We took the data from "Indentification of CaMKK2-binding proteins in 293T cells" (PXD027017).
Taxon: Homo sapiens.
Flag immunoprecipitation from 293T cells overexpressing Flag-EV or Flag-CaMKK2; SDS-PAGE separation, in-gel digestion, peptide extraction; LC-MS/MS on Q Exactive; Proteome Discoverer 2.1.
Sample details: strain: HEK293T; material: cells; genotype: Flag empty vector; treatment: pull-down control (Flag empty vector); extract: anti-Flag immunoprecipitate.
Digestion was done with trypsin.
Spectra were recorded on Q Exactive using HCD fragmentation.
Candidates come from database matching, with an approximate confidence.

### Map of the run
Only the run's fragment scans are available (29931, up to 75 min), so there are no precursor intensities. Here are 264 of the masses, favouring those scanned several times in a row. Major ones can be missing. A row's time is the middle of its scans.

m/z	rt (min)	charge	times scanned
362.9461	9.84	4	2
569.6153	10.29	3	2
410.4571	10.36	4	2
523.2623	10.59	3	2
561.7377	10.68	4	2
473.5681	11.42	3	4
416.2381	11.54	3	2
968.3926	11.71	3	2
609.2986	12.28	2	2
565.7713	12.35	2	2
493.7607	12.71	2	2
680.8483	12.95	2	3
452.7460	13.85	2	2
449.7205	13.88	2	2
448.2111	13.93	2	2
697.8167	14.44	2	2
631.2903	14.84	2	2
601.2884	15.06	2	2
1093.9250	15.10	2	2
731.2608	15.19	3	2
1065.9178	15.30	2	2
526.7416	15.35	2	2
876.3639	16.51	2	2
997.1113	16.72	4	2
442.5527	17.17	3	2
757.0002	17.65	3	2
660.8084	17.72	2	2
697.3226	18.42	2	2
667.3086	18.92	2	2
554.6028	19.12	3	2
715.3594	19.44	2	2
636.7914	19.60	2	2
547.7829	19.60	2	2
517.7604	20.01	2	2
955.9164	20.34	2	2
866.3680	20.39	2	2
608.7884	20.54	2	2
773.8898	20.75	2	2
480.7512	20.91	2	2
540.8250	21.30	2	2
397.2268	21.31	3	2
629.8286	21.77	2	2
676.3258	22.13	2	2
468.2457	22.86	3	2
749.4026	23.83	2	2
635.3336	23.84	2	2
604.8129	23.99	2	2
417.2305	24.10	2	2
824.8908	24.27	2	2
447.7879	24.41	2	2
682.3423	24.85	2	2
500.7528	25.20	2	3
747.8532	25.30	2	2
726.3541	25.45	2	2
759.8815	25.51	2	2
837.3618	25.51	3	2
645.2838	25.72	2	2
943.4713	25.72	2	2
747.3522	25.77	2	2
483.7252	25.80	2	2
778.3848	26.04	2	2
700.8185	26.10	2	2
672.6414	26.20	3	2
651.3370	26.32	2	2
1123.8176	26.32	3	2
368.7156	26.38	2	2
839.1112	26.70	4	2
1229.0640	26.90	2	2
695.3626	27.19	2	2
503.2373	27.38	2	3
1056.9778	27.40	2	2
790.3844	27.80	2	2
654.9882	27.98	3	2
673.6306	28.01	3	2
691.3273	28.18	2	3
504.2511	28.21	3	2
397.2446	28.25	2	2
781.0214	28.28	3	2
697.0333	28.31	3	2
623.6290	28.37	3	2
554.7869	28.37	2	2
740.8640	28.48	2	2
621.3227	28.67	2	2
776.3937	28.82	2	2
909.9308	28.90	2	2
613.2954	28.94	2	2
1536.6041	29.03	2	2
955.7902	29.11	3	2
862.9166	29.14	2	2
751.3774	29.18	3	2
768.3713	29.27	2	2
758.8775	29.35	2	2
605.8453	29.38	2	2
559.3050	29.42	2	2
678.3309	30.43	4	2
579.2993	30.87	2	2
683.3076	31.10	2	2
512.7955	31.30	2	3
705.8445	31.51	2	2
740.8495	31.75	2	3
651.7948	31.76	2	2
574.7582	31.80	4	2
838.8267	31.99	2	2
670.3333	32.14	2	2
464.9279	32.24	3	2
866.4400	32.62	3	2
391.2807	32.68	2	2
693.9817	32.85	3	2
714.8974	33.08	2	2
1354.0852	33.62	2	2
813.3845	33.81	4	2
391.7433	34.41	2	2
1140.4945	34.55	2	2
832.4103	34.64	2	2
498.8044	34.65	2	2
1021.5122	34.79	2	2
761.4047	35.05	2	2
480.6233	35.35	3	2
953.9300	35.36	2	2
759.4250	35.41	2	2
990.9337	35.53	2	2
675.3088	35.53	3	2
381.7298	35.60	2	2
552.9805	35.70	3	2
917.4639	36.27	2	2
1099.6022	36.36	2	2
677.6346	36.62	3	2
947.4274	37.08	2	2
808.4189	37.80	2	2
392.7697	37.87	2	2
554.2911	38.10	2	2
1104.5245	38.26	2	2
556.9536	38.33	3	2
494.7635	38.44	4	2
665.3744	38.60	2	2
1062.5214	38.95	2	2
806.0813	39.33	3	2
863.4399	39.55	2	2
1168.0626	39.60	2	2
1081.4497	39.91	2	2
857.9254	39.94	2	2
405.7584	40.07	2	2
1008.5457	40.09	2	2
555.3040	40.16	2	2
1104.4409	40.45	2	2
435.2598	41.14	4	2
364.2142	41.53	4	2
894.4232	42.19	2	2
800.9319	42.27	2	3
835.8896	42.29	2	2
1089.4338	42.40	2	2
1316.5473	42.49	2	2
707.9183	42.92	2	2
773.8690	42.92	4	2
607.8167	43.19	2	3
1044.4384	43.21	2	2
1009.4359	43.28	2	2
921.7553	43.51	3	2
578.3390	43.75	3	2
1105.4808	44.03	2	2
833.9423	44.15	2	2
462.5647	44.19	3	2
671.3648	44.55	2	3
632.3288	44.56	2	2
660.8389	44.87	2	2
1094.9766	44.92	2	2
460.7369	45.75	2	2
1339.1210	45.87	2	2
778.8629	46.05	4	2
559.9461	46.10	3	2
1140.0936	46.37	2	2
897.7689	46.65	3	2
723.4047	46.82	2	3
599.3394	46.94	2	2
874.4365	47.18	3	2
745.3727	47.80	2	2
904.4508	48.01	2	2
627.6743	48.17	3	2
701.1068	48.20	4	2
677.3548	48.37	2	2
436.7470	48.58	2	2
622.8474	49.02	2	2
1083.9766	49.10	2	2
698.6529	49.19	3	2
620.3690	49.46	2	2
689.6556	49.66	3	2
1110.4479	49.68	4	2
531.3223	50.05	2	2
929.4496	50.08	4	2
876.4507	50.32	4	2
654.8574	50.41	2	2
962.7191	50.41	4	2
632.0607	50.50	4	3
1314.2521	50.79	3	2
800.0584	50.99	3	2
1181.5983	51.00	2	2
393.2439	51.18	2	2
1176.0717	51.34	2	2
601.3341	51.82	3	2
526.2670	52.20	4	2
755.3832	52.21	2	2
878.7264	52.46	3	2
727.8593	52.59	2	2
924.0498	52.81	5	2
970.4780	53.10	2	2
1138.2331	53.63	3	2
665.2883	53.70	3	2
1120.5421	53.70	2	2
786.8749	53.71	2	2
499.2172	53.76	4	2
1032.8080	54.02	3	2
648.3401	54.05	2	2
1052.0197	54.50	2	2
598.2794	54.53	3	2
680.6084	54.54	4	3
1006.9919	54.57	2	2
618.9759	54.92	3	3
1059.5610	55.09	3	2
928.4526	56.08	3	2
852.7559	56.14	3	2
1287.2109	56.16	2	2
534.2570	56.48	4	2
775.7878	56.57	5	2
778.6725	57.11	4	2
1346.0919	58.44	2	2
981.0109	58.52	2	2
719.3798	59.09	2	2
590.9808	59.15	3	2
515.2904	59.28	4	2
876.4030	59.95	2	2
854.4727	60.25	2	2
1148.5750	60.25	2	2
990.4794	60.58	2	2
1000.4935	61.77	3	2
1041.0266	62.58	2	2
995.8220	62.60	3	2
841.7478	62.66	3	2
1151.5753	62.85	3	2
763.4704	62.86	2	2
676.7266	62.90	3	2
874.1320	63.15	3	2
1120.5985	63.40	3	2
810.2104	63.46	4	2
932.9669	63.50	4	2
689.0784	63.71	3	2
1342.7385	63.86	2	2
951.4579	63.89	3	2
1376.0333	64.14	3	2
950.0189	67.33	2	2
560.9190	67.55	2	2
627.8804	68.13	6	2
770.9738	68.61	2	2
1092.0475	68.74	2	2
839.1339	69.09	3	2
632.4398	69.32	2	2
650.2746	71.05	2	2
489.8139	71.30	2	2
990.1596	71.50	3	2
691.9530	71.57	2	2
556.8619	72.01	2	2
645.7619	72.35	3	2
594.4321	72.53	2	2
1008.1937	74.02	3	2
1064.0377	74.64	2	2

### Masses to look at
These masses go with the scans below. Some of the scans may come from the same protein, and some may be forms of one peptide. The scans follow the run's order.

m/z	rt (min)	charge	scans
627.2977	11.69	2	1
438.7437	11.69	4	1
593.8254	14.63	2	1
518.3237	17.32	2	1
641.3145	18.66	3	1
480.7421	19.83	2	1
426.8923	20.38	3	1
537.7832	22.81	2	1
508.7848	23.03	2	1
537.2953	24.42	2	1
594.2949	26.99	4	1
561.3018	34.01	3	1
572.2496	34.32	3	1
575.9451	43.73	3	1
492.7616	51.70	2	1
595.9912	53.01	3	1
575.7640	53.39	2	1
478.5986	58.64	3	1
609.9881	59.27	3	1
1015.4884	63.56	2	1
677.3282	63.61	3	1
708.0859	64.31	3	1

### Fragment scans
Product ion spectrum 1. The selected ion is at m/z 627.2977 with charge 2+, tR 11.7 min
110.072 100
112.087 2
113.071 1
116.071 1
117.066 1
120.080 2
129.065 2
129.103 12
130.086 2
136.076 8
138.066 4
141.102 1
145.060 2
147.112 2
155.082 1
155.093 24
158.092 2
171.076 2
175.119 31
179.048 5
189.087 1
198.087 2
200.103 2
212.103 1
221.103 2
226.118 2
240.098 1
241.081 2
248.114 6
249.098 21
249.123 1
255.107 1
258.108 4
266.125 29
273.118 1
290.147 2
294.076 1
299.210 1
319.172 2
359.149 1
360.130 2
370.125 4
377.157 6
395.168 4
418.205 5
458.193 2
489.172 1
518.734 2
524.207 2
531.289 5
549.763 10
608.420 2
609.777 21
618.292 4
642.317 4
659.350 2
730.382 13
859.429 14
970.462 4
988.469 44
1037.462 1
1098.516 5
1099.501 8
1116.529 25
Interpreted peaks: y1 +R 175.12; y2 +D 290.15; y3 +Q 418.21; y4 +L 531.29; y5 +Q 659.35; y6 +A 730.38; y7 +E 859.43; y8 +E 988.47; y9 +Q 1116.53; b2 +HQ 266.13; b3 +E 395.17; b4 +E 524.21; y1-NH3 158.09; y2-NH3 273.12; y5-NH3 642.32; y8-H2O 970.46; y9-H2O 1098.52; y9-NH3 1099.50; y9-H2O++ 549.76; b2-H2O 248.11; b2-NH3 249.10; b3-H2O 377.16; parent-H2O++ 618.29; internal-AQ 200.10; internal-QE-H2O 240.10; internal-QE 258.11; imm. H 110.07; imm. R-NH3 112.09
Likeliest peptide: HQEEAQLQDR [high, 99%]

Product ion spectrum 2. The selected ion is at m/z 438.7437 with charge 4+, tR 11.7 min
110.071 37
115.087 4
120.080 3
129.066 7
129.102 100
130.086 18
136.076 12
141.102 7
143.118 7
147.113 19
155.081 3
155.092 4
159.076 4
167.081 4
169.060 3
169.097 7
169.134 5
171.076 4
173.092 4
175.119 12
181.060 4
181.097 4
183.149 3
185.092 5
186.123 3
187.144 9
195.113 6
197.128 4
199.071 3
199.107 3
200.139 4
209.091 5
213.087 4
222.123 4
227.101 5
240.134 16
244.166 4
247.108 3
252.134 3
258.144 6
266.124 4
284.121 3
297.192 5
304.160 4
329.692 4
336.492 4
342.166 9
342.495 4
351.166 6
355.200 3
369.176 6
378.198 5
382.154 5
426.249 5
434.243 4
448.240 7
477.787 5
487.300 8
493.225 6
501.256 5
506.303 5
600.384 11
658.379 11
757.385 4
Interpreted peaks: y1 +K 147.11; y4 +TAE 448.24; y6 +PL 658.38; y6++ 329.69; y9++ +PAK 477.79; b2 +EK 258.14; y1-H2O 129.10; y1-NH3 130.09; b2-H2O 240.13; b3-H2O 369.18; b3-H2O++ 185.09; parent-H2O++++ 434.24; internal-PAK 297.19; internal-KEP 355.20
Likeliest peptide: EKEPEK(+57.02)PAKPLTAEK [very low, 15%] / EKEPE(+57.02)KPAKPLTAEK [very low, 10%] / EKEPEKPAK(+57.02)PLTAEK [very low, 5%]

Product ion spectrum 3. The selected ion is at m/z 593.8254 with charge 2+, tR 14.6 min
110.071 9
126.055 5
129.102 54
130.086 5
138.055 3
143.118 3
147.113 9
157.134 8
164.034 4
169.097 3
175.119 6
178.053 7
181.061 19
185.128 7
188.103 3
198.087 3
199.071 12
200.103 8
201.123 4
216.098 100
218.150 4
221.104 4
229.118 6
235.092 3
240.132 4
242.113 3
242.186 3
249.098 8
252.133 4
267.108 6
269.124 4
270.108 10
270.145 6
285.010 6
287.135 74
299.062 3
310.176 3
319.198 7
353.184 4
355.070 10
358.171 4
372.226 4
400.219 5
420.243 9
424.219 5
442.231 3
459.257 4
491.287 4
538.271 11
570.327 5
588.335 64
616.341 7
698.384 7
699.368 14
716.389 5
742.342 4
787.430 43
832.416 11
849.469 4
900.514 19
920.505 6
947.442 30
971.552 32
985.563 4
Interpreted peaks: y1 +K 147.11; y2 +A 218.15; y3 +T 319.20; y4 +T 420.24; y5 +A 491.29; y6 +P 588.34; y7 +Q 716.39; y8 +A 787.43; y9 +I 900.51; y10 +A 971.55; b2 +SQ 216.10; b3 +A 287.14; b4 +I 400.22; y1-H2O 129.10; y1-NH3 130.09; y2-NH3 201.12; y6-H2O 570.33; y7-H2O 698.38; y7-NH3 699.37; b2-H2O 198.09; b2-NH3 199.07; b3-H2O 269.12; b3-NH3 270.11; a2 188.10; a4 372.23; internal-AI-CO 157.13; internal-PA 169.10; internal-AI 185.13; internal-QA 200.10; internal-PAT-H2O 252.13; internal-PAT 270.15; internal-PATTA 442.23
Likeliest peptide: SQAIAQPATTAK [high, 99%]

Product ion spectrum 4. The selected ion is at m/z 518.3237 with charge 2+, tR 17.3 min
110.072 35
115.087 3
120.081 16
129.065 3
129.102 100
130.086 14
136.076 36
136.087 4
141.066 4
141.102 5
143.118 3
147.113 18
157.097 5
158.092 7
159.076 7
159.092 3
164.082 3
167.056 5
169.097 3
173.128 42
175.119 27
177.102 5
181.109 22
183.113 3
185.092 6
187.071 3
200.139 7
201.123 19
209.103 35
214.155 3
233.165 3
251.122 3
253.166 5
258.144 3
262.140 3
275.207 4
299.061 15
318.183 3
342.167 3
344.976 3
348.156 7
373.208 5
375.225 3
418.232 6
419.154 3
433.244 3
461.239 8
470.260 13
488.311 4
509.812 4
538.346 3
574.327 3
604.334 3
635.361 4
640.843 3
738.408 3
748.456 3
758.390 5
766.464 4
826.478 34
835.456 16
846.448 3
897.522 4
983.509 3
Interpreted peaks: y1 +R 175.12; y4 +HII 538.35; y6 +VE 766.46; b5 635.36; b5++ 318.18; b6 +I 748.46; y1-NH3 158.09; y6-NH3++ 375.23; b2-NH3 253.17; parent-NH3++ 509.81; imm. H 110.07
Likeliest peptide: IRVEHIIR [high, 99%]

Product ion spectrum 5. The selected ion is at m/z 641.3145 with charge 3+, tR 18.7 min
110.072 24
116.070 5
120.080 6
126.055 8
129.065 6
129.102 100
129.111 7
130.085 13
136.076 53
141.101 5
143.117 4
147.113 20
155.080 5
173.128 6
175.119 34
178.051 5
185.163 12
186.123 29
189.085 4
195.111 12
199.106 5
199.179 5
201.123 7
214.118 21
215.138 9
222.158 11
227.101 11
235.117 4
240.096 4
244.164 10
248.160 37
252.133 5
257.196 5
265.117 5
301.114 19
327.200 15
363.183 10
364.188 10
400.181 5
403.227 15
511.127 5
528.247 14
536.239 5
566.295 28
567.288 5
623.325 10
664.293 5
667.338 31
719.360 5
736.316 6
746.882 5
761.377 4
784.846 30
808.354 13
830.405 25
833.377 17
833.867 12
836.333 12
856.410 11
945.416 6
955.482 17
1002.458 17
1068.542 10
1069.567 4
Interpreted peaks: y1 +R 175.12; y3 +VE 403.23; y4 +Y 566.30; y5 +T 667.34; y6 +Y 830.41; y7 +D 945.42; y8 +G 1002.46; y12++ 736.32; y13++ +P 784.85; y14++ +P 833.38; b2 +KK 257.20; b2++ 129.10; internal-PP 195.11; internal-PE-CO 199.11; internal-PE 227.10; internal-YT 265.12; internal-ENG 301.11; internal-TYV 364.19; internal-PPPEEN 664.29; imm. Y 136.08
Likeliest peptide: KKPPPEENGDYTYVER [high, 99%]

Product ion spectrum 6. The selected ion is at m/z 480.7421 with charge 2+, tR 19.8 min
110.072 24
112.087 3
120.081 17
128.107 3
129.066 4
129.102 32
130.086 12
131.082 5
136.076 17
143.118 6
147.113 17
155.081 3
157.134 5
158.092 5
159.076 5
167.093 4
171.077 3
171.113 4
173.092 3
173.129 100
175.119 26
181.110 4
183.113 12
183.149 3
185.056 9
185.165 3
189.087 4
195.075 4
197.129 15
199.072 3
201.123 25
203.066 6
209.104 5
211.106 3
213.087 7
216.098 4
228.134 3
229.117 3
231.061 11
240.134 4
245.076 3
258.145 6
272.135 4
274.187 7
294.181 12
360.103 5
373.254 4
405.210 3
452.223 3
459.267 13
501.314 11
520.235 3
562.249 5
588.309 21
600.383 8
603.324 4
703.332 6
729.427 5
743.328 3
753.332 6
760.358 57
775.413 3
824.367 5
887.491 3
Interpreted peaks: y1 +R 175.12; y4 +GLN 459.27; y5 +E 588.31; y6 +D 703.33; y7 +G 760.36; b2 +SL 201.12; b3 +G 258.15; y1-NH3 158.09; y2-NH3 272.14; y7-NH3 743.33; b2-H2O 183.11; b3-H2O 240.13; a2 173.13; internal-LG-CO 143.12; internal-LG 171.11; internal-LN 228.13; internal-DE 245.08; imm. R-NH3 112.09
Likeliest peptide: SLGDEGLNR [high, 99%]

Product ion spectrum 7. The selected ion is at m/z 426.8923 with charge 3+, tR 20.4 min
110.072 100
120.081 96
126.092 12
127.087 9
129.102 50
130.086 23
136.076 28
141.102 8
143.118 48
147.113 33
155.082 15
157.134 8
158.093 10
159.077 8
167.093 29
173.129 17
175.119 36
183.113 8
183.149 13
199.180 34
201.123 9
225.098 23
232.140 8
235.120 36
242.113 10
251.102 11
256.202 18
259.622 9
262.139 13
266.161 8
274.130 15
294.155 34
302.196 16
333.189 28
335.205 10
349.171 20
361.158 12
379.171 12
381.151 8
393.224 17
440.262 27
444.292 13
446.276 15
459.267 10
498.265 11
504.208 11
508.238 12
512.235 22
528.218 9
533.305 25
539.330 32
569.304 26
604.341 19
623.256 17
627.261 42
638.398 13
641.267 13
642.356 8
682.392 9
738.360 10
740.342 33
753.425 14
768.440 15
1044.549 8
Interpreted peaks: y1 +R 175.12; y5 539.33; y6 +V 638.40; y7++ +M(+15.99) 393.22; b4 381.15; b6 +LM(+15.99) 641.27; b7 +V 740.34; y1-NH3 158.09; y9-H2O++ 498.27; b6-H2O 623.26; imm. H 110.07
Likeliest peptide: HAGDLM(+15.99)VPLGPR [fairly high, 90%]

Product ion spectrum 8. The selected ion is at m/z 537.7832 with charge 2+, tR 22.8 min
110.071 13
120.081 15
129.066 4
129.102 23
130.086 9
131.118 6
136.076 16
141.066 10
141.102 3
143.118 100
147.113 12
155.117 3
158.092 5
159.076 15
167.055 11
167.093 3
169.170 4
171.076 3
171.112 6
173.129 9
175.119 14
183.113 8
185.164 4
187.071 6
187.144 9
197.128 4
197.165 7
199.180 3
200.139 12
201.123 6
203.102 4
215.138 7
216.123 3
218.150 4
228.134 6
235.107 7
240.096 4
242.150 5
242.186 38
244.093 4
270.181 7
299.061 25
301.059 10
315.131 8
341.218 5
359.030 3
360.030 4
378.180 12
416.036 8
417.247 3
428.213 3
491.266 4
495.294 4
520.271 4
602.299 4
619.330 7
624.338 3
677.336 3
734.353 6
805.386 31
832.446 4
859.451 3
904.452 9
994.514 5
Interpreted peaks: y1 +K 147.11; y2 +A 218.15; y3 +C(+57.02) 378.18; y4 +L 491.27; y5 +Q 619.33; y6 +D 734.35; y7 +A 805.39; y8 +V 904.45; b1 +(+57.02)-I 171.11; b2 +V 270.18; b3 +A 341.22; y1-H2O 129.10; y1-NH3 130.09; y2-H2O 200.14; y2-NH3 201.12; y5-NH3 602.30; a1 143.12; a2 242.19; internal-AD-CO 159.08; internal-AD 187.07; internal-QL 242.15; internal-DQ 244.09; internal-ADQ 315.13; internal-ADQL 428.21
Likeliest peptide: (+57.02)-IVADQLC(+57.02)AK [fairly high, 90%]

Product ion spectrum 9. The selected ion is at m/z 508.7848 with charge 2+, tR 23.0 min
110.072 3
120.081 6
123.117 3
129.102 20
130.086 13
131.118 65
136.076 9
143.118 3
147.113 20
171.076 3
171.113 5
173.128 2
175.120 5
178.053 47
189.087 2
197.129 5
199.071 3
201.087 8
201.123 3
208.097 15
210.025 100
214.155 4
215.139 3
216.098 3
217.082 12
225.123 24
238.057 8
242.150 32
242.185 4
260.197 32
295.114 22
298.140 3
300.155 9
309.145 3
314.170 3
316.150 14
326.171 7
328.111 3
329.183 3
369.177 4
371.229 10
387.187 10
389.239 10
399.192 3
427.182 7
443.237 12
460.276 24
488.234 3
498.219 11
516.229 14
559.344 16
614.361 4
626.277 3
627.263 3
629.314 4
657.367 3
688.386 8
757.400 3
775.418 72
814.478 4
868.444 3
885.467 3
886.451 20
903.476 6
Interpreted peaks: y1 +K 147.11; y2 +L 260.20; y3 +E 389.24; y4 +A 460.28; y5 +V 559.34; y6 +E 688.39; y7 +S 775.42; y8 +Q 903.48; b2 +LQ 242.15; b3 +S 329.18; y1-H2O 129.10; y1-NH3 130.09; y2-H2O 242.19; y3-H2O 371.23; y8-H2O 885.47; y8-NH3 886.45; y8-H2O++ 443.24; b2-NH3 225.12; a2 214.16; internal-SEV-H2O 298.14; internal-EVA 300.16; internal-AEL 314.17; internal-SEV 316.15; internal-SEVA 387.19
Likeliest peptide: LQSEVAELK [high, 99%]

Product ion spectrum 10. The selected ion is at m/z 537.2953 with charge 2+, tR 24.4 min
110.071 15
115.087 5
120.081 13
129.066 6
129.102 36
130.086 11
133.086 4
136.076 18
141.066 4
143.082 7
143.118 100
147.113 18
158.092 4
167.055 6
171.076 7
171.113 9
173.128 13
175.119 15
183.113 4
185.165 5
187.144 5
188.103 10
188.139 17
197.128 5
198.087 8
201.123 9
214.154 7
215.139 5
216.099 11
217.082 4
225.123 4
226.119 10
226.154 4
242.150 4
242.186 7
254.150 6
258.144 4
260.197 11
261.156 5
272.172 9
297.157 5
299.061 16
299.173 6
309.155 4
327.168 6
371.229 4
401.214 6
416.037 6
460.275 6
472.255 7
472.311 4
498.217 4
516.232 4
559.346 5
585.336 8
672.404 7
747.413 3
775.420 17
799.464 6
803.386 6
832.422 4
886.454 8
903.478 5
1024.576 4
Compared with scan 9, this peptide measures about 57.02 Da heavier. Recurring here: that scan's y1, y2, y4, y5, y7 and y8. Moved by the same mass: that scan's b2 to 299.17.
Interpreted peaks: y1 +K 147.11; y2 +L 260.20; y4 +AE 460.28; y5 +V 559.35; y7 +SE 775.42; y8 +Q 903.48; b1 +(+57.02)-L 171.11; b2 +Q 299.17; y1-H2O 129.10; y1-NH3 130.09; y2-H2O 242.19; y3-H2O 371.23; y8-NH3 886.45; b4-NH3 498.22; a1 143.12
Likeliest peptide: (+57.02)-LQSEVAELK [fairly high, 90%]

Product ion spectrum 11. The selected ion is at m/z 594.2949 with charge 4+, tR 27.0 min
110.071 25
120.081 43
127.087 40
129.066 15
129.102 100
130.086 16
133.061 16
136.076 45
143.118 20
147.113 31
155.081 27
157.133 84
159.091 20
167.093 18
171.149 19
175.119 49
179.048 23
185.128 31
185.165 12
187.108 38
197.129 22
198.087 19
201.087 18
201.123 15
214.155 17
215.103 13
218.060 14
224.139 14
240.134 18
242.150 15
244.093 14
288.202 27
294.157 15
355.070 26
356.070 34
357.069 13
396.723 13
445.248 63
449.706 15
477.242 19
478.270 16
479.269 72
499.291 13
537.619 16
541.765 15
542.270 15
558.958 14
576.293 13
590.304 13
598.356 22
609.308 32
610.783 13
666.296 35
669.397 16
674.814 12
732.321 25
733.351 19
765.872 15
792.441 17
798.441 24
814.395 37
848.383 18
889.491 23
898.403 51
Interpreted peaks: y1 +R 175.12; y4 +NTS 477.24; y6 +QQ 733.35; y7 +D 848.38; y10++ +DEK 610.78; y11++ +Q 674.81; y12++ +D 732.32; b4 499.29; b5 +V 598.36; b6 +A 669.40; b7 +E 798.44; y11-NH3++ 666.30; b2-NH3 240.13; b2-H2O++ 120.08
Likeliest peptide: KQELVAELDQDEKDQQNTSR [high, 99%]

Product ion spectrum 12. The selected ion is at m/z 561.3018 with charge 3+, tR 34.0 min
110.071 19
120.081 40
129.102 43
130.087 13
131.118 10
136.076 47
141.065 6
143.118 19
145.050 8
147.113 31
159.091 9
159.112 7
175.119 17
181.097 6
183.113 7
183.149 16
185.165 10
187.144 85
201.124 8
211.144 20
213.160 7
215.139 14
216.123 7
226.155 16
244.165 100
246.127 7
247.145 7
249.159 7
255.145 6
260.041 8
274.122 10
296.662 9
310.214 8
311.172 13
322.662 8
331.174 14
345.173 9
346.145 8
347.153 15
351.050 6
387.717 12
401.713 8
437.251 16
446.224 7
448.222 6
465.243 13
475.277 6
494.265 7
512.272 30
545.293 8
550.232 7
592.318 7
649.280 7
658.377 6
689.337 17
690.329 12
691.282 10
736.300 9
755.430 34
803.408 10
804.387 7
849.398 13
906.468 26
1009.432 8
Interpreted peaks: none made
Likeliest peptide: no confident match

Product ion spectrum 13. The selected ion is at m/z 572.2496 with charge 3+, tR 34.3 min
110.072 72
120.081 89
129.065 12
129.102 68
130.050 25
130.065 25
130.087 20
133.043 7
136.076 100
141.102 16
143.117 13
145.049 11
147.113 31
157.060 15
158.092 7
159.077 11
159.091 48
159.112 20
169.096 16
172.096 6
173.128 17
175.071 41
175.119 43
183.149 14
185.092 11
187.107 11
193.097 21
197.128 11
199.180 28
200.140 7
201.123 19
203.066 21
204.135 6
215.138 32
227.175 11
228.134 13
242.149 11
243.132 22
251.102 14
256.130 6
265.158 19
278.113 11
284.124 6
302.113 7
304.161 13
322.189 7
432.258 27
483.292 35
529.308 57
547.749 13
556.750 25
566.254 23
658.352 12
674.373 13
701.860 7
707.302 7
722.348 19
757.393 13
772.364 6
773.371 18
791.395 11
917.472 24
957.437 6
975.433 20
Interpreted peaks: y1 +R 175.12; y4 +SLG 432.26; y5 +P 529.31; y5++ 265.16; y6 +E 658.35; y7 +D 773.37; y9 +SD 975.43; y10++ +H 556.75; y12++ +DW 707.30; b2 +DS 203.07; y1-NH3 158.09; y9-H2O 957.44; y10-H2O++ 547.75; b3-H2O 284.12; a2 175.07; parent-H2O+++ 566.25; imm. H 110.07; imm. W 159.09
Likeliest peptide: DSVDWHSDDEPSLGR [high, 99%]

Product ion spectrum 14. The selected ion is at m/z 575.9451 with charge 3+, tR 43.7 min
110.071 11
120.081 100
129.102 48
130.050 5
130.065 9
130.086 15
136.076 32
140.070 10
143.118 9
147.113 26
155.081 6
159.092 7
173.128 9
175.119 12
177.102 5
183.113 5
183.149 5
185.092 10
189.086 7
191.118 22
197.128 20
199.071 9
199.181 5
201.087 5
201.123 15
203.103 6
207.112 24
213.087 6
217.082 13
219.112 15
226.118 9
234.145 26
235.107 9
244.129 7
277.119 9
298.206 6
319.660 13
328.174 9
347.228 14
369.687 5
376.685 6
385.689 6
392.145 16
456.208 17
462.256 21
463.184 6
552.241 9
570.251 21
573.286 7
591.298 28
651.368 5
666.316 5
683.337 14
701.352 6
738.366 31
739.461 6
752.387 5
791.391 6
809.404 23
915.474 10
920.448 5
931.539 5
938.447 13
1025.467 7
Interpreted peaks: y1 +K 147.11; y2 +S 234.15; y3 +L 347.23; y4 +D 462.26; y5 +E 591.30; y6 +F 738.37; y6++ 369.69; y7 +A 809.40; y8 +E 938.45; b6 701.35; y1-H2O 129.10; y1-NH3 130.09; y5-H2O 573.29; y7-H2O 791.39; b2-H2O 213.09; b4-H2O 456.21; b5-H2O 570.25; b6-H2O 683.34; b7-H2O++ 385.69; a2 203.10; internal-IS-CO 173.13; internal-IS-H2O 183.11; internal-TD-CO 189.09; internal-AF-CO 191.12; internal-TD-H2O 199.07; internal-EA 201.09; internal-IS 201.12; internal-TD 217.08; internal-AF 219.11; internal-DK 244.13; internal-FE 277.12; internal-FED 392.15; internal-AFED 463.18; imm. F 120.08
Likeliest peptide: ETDKNISEAFEDLSK [high, 99%]

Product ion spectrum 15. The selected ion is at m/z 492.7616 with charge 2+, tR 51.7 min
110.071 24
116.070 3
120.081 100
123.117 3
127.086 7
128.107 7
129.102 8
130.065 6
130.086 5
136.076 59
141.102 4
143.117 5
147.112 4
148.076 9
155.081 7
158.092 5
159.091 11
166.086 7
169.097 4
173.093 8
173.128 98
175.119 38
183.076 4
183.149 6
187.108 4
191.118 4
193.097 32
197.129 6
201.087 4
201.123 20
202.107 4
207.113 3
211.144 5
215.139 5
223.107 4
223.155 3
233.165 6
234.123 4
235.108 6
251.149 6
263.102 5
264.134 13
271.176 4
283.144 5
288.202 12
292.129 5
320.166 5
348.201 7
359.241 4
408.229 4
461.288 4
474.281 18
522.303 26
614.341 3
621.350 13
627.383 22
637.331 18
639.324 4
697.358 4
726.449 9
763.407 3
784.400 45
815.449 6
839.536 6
Interpreted peaks: y1 +R 175.12; y2 +L 288.20; y3 +A 359.24; y4 +Y 522.30; y5 +D 637.33; y6 +F 784.40; b2 +SI 201.12; y1-NH3 158.09; y2-NH3 271.18; a2 173.13; internal-YA-CO 207.11; internal-YA 235.11; internal-FD 263.10; imm. F 120.08; imm. Y 136.08
Likeliest peptide: SIFDYALR [high, 99%]

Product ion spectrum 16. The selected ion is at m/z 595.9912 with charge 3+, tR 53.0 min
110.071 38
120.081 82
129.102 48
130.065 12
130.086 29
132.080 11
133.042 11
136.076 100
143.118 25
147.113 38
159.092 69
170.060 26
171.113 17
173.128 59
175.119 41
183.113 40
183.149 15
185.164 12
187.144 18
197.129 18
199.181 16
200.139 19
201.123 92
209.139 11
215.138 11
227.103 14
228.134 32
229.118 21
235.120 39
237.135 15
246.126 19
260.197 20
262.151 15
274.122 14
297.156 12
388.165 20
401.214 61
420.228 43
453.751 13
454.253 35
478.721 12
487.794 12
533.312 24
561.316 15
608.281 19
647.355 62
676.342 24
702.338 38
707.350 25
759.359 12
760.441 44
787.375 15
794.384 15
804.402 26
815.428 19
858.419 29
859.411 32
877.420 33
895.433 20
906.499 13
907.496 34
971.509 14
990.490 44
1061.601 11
Interpreted peaks: y1 +K 147.11; y2 +L 260.20; y3 +C(+57.02) 420.23; y4 +I 533.31; y5 +N 647.36; y6 +I 760.44; y8++ +TI 487.79; y9 +S 1061.60; b2 +EV 229.12; y1-H2O 129.10; y1-NH3 130.09; b5-H2O 608.28; b6-H2O 707.35; b7-H2O 794.38; b8-H2O 895.43; a2 201.12; internal-NIC(+57.02) 388.17; imm. H 110.07; imm. C(cam) 133.04; imm. Y 136.08
Likeliest peptide: EVYPHVSTIINIC(+57.02)LK [high, 99%]

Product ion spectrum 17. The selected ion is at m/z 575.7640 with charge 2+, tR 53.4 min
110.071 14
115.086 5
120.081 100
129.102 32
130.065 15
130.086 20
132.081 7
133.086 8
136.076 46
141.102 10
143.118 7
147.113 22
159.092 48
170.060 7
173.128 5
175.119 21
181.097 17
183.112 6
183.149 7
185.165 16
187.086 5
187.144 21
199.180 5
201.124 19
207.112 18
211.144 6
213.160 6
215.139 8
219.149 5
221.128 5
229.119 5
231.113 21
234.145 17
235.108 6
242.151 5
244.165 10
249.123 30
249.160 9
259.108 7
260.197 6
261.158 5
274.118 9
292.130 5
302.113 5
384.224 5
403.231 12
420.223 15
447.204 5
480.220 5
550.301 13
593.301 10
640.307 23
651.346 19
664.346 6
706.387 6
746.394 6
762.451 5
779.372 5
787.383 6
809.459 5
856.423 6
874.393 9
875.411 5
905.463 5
Interpreted peaks: y1 +K 147.11; y2 +S 234.15; y3 +W 420.22; y5 +GY 640.31; y6 +F 787.38; y1-H2O 129.10; y1-NH3 130.09; b2-H2O 259.11; a2 249.12; internal-FS-CO 207.11; internal-FS 235.11; internal-WS 274.12; internal-SFG 292.13; imm. F 120.08; imm. Y 136.08; imm. W 159.09
Likeliest peptide: EFSFGYWSK [high, 99%]

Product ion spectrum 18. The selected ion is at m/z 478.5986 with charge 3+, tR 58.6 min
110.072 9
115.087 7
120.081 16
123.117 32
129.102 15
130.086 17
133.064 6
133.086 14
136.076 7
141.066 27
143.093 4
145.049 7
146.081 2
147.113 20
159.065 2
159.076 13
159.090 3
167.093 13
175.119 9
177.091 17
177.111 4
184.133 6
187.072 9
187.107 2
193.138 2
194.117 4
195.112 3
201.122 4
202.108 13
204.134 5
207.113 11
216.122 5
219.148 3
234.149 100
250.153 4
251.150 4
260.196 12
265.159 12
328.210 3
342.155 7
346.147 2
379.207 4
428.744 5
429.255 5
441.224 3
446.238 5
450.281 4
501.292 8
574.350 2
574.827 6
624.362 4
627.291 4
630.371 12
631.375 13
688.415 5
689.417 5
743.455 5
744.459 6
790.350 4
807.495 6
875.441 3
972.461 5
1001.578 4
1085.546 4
Interpreted peaks: y1 +K 147.11; y2 +L 260.20; y7 807.50; y8 +H(+57.02) 1001.58; y8++ 501.29; y9++ +F 574.83; y10++ +V 624.36; b2 +AD 187.07; b5 +VFH(+57.02) 627.29; y1-H2O 129.10; y1-NH3 130.09; a2 159.08; internal-VFH(+57.02) 441.22; imm. H 110.07; imm. F 120.08; imm. Y 136.08
Likeliest peptide: ADVFH(+57.02)AYLSLLK [fairly high, 90%]

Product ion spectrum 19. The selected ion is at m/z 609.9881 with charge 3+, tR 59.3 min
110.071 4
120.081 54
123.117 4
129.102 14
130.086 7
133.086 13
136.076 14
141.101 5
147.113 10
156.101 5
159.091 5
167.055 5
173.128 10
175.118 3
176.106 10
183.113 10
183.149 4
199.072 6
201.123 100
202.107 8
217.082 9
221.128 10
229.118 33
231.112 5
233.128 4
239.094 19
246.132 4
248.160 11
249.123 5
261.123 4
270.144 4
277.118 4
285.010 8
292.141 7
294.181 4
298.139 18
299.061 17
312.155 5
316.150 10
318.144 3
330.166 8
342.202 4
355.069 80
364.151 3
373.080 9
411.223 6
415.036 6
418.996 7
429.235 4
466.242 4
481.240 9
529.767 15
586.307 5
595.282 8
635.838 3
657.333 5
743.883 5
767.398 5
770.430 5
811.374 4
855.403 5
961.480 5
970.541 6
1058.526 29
Interpreted peaks: y1 +K 147.11; y2 +T 248.16; y6 767.40; y7 +H(+57.02) 961.48; y7++ 481.24; y8 +P 1058.53; y8++ 529.77; y9++ +L 586.31; y10++ +V 635.84; y12++ +DT 743.88; b2 +DL 229.12; b3 +L 342.20; b7 770.43; y1-H2O 129.10; y1-NH3 130.09; a2 201.12; internal-DTV-H2O 298.14; internal-LDT-H2O 312.16; internal-DTV 316.15; internal-LDT 330.17; internal-LDTV 429.24; internal-PH(+57.02)LYNE 811.37; imm. H 110.07; imm. Y 136.08
Likeliest peptide: DLLDTVLPH(+57.02)LYNETK [fairly high, 85%]

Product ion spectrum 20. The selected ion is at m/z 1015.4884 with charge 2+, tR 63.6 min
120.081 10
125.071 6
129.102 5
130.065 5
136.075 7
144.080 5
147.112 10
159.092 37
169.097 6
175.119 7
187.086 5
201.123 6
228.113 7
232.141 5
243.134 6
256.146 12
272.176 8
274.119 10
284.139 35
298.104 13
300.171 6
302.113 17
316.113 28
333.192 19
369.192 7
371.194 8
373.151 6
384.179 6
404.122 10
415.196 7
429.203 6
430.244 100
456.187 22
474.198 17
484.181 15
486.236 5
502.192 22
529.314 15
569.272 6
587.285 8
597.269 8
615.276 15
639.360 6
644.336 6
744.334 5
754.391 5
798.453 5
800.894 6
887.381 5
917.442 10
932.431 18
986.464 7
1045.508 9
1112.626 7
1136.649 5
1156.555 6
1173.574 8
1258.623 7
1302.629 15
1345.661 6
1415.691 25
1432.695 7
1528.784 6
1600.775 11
Interpreted peaks: y1 +K 147.11; y2 +W 333.19; y3 +P 430.24; y4 +V 529.31; y5 +D 644.34; y7 +C(+57.02)Q 932.43; y8 +L 1045.51; y9 +Q 1173.57; y9++ 587.29; y10 +E 1302.63; y11 +L 1415.69; y12 +I 1528.78; b3 +EAD 316.11; b4 +W 502.19; b5 +I 615.28; y1-H2O 129.10; y6-H2O 754.39; y9-NH3 1156.56; b3-H2O 298.10; b4-H2O 484.18; b5-H2O 597.27; a4 474.20; internal-LE 243.13; internal-PW-CO 256.15; internal-WI-CO 272.18; internal-LC(+57.02) 274.12; internal-PW 284.14; internal-WI 300.17; internal-DW 302.11; internal-LEQ 371.19; internal-ADW 373.15; internal-C(+57.02)QD 404.12; internal-DWI 415.20; internal-ADWI 486.24; imm. W 159.09
Likeliest peptide: EADWILEQLC(+57.02)QDVPWK [high, 99%]

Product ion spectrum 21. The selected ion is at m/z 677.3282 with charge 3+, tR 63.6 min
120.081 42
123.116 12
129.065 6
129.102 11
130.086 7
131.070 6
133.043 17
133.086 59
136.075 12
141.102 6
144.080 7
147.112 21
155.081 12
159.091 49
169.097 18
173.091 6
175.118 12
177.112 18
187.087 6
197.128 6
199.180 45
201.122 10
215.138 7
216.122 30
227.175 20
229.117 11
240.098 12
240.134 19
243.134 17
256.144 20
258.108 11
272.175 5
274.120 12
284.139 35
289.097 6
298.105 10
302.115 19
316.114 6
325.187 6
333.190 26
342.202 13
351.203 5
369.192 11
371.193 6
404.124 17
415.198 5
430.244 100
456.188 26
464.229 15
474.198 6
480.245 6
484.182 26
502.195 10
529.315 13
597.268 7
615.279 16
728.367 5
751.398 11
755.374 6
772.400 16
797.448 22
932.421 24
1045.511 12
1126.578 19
The same neutral mass as scan 20, at another charge and at about the same time. The peaks in common include that scan's b4, b5, y1, y2, y3, y4, y7 and y8.
Interpreted peaks: y1 +K 147.11; y2 +W 333.19; y3 +P 430.24; y4 +V 529.32; y6 +QD 772.40; y7 +C(+57.02) 932.42; y8 +L 1045.51; b3 +EAD 316.11; b4 +W 502.20; b5 +I 615.28; b6 +L 728.37; y1-H2O 129.10; y1-NH3 130.09; y6-NH3 755.37; b3-H2O 298.11; b4-H2O 484.18; b5-H2O 597.27; a2 173.09; a4 474.20; internal-LEQ 371.19; internal-C(+57.02)QD 404.12; internal-DWI 415.20; imm. C(cam) 133.04; imm. W 159.09
Likeliest peptide: EADWILEQLC(+57.02)QDVPWK [high, 99%]
Another precursor seems to contribute: IIDFLSALEGFK [z=2] - b2 227.18; b3 342.20; y3 351.20; y4 480.25; y7 751.40; y10 1126.58

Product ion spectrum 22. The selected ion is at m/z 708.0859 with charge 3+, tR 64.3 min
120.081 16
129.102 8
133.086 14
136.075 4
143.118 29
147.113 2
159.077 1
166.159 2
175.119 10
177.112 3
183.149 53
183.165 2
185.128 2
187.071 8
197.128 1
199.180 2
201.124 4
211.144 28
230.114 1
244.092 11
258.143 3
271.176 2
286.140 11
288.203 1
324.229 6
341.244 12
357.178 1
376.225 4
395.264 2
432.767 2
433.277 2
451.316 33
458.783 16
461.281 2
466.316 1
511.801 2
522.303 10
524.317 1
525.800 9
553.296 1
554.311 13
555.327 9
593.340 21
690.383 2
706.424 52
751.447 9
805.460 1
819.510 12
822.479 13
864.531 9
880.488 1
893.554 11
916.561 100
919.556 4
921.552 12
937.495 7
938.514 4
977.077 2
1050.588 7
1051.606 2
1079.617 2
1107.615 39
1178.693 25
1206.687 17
Interpreted peaks: y1 +R 175.12; y2 +L 288.20; y4 +SF 522.30; y5 +A 593.34; y6 +L 706.42; y7 +I 819.51; y8 +P 916.56; y8++ 458.78; b2 +(+57.02)-ID 286.14; b4 +LR 555.33; b6 +PV 751.45; b6++ 376.23; b7 +L 864.53; b7++ 432.77; b8 +G 921.55; b8++ 461.28; b9 +E 1050.59; b9++ 525.80; b10 +G 1107.62; b10++ 554.31; b11 +V 1206.69; y2-NH3 271.18; a1 143.12; a2 258.14; a8 893.55; a10 1079.62; a11 1178.69; internal-AS 159.08; internal-PI-CO 183.15; internal-LA 185.13; internal-GE 187.07; internal-PV 197.13; internal-PI 211.14; internal-GEG 244.09; internal-PIL 324.23; internal-LGEG 357.18; internal-PILA 395.26; internal-LRPV 466.32; internal-PVLGEG 553.30; imm. F 120.08
Likeliest peptide: (+57.02)-IDLRPVLGEGVPILASFLR [low, 40%] / ID(+57.02)LRPVLGEGVPILASFLR [very low, 30%]

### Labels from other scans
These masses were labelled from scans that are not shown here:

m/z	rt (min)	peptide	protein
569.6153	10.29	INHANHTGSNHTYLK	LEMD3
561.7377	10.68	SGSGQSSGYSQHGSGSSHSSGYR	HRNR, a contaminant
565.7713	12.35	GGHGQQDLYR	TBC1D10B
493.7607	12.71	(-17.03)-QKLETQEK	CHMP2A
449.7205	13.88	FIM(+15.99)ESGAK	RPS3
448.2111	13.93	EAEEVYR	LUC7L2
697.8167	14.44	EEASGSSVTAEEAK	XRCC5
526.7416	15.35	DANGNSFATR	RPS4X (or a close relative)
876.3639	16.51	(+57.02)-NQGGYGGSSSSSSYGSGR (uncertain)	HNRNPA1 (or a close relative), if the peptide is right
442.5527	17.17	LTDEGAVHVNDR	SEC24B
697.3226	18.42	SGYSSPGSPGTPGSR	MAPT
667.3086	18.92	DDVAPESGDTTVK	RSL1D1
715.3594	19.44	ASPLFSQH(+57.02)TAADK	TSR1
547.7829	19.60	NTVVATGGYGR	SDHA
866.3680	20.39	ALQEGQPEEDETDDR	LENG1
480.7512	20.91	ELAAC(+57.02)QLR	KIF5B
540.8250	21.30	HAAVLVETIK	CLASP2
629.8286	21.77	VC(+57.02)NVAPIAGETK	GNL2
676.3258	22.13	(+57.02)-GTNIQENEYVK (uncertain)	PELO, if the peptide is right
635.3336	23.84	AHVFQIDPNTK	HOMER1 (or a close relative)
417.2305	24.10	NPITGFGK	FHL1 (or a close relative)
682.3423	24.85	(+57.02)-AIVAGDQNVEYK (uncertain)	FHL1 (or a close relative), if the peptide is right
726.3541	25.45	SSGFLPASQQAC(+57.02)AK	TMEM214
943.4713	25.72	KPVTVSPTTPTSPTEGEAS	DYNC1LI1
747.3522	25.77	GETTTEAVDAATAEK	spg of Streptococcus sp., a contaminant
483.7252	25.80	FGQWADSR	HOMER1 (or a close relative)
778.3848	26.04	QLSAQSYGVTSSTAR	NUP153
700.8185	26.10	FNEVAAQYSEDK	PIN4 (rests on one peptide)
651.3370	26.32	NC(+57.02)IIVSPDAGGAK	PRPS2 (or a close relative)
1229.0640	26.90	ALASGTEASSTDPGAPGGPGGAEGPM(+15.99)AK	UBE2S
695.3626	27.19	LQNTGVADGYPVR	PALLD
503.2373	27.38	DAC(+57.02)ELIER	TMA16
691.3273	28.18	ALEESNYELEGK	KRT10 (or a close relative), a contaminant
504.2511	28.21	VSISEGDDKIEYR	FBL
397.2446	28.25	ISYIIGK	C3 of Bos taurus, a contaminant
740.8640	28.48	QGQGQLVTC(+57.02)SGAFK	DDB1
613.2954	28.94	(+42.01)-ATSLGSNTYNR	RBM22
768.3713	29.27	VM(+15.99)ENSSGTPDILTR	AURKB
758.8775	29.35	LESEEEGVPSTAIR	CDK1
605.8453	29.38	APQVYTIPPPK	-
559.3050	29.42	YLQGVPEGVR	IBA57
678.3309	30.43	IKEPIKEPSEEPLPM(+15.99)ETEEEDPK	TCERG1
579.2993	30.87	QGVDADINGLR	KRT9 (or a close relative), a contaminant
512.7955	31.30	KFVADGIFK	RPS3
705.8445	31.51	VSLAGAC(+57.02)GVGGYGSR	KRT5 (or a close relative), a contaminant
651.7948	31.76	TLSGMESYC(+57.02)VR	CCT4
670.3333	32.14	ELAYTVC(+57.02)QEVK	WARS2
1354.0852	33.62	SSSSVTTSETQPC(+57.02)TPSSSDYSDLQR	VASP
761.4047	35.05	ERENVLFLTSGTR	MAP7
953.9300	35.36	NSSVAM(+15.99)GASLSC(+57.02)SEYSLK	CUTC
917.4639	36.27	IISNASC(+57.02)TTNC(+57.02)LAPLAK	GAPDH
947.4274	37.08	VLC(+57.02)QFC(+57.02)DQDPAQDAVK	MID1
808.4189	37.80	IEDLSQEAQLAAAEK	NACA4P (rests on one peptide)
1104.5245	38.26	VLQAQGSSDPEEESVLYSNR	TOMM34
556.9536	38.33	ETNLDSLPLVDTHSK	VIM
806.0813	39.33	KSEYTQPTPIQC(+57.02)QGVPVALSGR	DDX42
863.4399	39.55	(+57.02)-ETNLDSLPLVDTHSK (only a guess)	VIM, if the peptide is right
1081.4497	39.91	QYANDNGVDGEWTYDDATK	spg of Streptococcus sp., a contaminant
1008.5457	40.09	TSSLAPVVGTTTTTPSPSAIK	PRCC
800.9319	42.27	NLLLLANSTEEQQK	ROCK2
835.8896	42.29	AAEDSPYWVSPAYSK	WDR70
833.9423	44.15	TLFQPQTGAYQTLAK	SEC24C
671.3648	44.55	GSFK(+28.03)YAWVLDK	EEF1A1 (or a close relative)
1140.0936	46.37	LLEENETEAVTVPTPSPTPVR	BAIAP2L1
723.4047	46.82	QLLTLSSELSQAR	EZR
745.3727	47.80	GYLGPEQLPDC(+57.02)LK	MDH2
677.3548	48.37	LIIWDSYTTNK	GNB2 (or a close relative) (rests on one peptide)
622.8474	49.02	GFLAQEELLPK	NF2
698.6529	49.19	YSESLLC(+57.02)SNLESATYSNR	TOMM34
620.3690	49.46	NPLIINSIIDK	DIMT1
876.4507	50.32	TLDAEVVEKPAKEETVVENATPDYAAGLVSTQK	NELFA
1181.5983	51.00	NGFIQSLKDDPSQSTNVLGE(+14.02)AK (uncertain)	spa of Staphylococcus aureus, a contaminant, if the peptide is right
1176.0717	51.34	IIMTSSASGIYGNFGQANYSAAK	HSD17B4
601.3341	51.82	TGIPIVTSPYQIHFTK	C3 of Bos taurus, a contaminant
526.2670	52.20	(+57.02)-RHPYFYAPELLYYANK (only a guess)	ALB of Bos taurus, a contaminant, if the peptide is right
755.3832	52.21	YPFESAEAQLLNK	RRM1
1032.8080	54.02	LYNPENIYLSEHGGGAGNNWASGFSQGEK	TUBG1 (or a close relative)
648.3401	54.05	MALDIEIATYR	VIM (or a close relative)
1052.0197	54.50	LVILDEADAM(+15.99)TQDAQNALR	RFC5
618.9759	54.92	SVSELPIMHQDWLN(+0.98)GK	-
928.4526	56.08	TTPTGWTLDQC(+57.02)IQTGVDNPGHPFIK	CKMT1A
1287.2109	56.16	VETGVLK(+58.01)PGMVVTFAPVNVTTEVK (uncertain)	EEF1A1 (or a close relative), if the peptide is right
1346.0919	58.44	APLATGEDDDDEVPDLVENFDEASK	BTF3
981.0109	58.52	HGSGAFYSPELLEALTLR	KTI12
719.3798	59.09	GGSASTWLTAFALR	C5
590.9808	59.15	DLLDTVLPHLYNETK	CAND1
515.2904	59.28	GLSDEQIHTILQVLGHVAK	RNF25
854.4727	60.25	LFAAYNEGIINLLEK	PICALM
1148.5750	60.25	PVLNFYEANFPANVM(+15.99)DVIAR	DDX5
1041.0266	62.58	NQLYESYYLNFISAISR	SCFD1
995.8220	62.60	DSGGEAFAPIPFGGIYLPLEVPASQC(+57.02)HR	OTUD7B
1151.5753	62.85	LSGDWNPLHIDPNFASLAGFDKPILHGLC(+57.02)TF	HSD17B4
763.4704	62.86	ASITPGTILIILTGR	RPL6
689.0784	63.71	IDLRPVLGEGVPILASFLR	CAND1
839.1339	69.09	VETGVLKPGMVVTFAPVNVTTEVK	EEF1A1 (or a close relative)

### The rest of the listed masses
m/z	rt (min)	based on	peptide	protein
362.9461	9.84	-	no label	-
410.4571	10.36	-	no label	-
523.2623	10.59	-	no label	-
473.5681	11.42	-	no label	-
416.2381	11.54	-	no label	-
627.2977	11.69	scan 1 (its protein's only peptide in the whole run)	HQEEAQLQDR	TMCO6 (rests on one peptide)
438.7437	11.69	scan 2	EKEPEK(+57.02)PAKPLTAEK (only a guess)	SMAP1, if the peptide is right
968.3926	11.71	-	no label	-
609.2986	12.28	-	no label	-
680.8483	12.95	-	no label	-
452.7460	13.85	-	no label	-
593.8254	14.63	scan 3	SQAIAQPATTAK	ALKBH3
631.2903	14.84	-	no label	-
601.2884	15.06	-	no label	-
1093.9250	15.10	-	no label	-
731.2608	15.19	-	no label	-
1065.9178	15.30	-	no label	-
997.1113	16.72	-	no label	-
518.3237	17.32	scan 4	IRVEHIIR	IST1
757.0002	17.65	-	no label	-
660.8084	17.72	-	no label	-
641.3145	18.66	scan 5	KKPPPEENGDYTYVER	ALKBH3
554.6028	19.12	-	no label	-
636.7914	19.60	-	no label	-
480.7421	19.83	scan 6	SLGDEGLNR	PLCB3
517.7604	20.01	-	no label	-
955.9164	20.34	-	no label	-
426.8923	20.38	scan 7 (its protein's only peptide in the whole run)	HAGDLM(+15.99)VPLGPR	CUL9 (rests on one peptide)
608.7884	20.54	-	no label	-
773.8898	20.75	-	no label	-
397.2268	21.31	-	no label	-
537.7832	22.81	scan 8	(+57.02)-IVADQLC(+57.02)AK	IST1
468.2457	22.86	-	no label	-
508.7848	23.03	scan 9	LQSEVAELK	IST1
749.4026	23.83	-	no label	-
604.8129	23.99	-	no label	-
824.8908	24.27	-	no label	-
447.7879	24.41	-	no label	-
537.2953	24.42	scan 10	(+57.02)-LQSEVAELK	IST1
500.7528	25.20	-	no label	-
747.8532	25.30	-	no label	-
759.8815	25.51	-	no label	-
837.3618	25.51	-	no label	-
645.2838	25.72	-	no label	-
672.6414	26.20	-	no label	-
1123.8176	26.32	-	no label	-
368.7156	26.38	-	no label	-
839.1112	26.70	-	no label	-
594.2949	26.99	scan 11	KQELVAELDQDEKDQQNTSR	MAP3K7 (or a close relative)
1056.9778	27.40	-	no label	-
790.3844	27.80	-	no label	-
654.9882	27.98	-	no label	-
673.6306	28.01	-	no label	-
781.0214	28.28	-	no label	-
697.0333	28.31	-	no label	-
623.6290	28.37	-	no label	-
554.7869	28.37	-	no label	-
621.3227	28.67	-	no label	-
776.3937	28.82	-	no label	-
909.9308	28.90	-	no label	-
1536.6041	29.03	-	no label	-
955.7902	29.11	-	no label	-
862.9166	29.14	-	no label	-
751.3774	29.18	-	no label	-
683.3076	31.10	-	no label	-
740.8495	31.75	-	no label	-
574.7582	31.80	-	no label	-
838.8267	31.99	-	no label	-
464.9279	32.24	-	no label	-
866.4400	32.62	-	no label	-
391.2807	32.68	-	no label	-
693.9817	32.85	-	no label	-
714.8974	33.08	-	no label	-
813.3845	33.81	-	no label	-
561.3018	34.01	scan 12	no label	-
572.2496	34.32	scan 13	DSVDWHSDDEPSLGR	ALKBH3
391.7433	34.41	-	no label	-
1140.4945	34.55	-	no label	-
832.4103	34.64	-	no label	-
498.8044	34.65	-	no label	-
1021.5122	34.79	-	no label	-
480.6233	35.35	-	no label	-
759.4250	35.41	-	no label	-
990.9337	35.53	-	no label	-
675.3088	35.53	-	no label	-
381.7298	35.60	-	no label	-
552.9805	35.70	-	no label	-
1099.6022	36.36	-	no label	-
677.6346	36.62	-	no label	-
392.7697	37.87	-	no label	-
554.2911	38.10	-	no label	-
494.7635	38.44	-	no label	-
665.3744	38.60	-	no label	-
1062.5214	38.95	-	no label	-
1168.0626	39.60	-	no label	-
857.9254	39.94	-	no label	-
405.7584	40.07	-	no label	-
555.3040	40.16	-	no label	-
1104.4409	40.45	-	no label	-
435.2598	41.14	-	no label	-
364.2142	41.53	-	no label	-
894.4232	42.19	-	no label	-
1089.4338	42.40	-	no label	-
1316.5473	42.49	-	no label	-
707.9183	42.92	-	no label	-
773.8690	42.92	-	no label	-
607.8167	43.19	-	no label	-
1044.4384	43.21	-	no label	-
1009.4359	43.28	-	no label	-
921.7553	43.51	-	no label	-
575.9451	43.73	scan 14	ETDKNISEAFEDLSK	VPS36
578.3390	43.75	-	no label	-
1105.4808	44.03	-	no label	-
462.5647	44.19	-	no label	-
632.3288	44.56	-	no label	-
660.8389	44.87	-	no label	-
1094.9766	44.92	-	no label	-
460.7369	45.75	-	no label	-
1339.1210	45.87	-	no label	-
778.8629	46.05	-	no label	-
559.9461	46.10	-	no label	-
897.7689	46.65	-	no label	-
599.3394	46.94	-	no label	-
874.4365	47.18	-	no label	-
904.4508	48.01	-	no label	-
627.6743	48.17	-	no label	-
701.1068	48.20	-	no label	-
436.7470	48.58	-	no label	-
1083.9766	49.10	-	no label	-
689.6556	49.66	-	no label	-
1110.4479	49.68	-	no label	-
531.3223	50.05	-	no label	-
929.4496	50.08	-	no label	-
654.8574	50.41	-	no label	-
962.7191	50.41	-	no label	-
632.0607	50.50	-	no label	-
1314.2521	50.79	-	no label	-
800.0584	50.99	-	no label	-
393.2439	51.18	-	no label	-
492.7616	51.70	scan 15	SIFDYALR	PIK3R4
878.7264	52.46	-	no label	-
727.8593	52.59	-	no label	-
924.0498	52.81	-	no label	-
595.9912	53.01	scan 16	EVYPHVSTIINIC(+57.02)LK	CAND1
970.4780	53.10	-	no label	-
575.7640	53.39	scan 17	EFSFGYWSK	CCDC174
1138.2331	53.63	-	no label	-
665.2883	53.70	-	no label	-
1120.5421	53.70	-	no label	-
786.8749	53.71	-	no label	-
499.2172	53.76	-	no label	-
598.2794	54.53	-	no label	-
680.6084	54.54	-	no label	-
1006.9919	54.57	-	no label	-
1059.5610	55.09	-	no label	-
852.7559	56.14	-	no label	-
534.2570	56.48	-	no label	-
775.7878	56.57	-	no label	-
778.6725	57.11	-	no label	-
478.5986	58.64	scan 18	ADVFH(+57.02)AYLSLLK	CAND1
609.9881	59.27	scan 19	DLLDTVLPH(+57.02)LYNETK	CAND1
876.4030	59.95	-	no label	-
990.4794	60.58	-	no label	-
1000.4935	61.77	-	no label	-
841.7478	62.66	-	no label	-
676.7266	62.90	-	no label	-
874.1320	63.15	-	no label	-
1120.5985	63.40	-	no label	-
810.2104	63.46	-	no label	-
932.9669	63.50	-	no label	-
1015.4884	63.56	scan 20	EADWILEQLC(+57.02)QDVPWK	ALKBH3
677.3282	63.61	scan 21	EADWILEQLC(+57.02)QDVPWK	ALKBH3
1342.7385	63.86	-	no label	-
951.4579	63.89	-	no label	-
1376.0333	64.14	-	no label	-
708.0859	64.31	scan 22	(+57.02)-IDLRPVLGEGVPILASFLR (only a guess)	CAND1, if the peptide is right
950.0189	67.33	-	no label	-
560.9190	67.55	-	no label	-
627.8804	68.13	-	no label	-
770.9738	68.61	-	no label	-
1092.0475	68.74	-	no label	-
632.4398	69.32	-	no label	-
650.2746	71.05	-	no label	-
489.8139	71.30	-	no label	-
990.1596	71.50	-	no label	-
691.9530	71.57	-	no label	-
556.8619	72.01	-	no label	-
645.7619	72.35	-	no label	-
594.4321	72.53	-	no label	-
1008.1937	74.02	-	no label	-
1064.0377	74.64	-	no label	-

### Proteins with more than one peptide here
- Scans 3, 5, 13, 20 and 21: 4 peptides of Alpha-ketoglutarate-dependent dioxygenase alkB homolog 3 (ALKBH3, Q96Q83). These scans cover residues 20-31, 101-116, 186-200 and 219-234 of its 286 residues.
- Scans 4, 8, 9 and 10: 3 peptides of IST1 homolog (IST1, P53990). These scans cover residues 54-61 and 110-127 of its 364 residues.
- Scans 16, 18 and 19: 3 peptides of Cullin-associated NEDD8-dissociated protein 1 (CAND1, Q86VP6). These scans cover residues 289-303, 392-403 and 1043-1057 of its 1230 residues. Scan 22 may belong here too.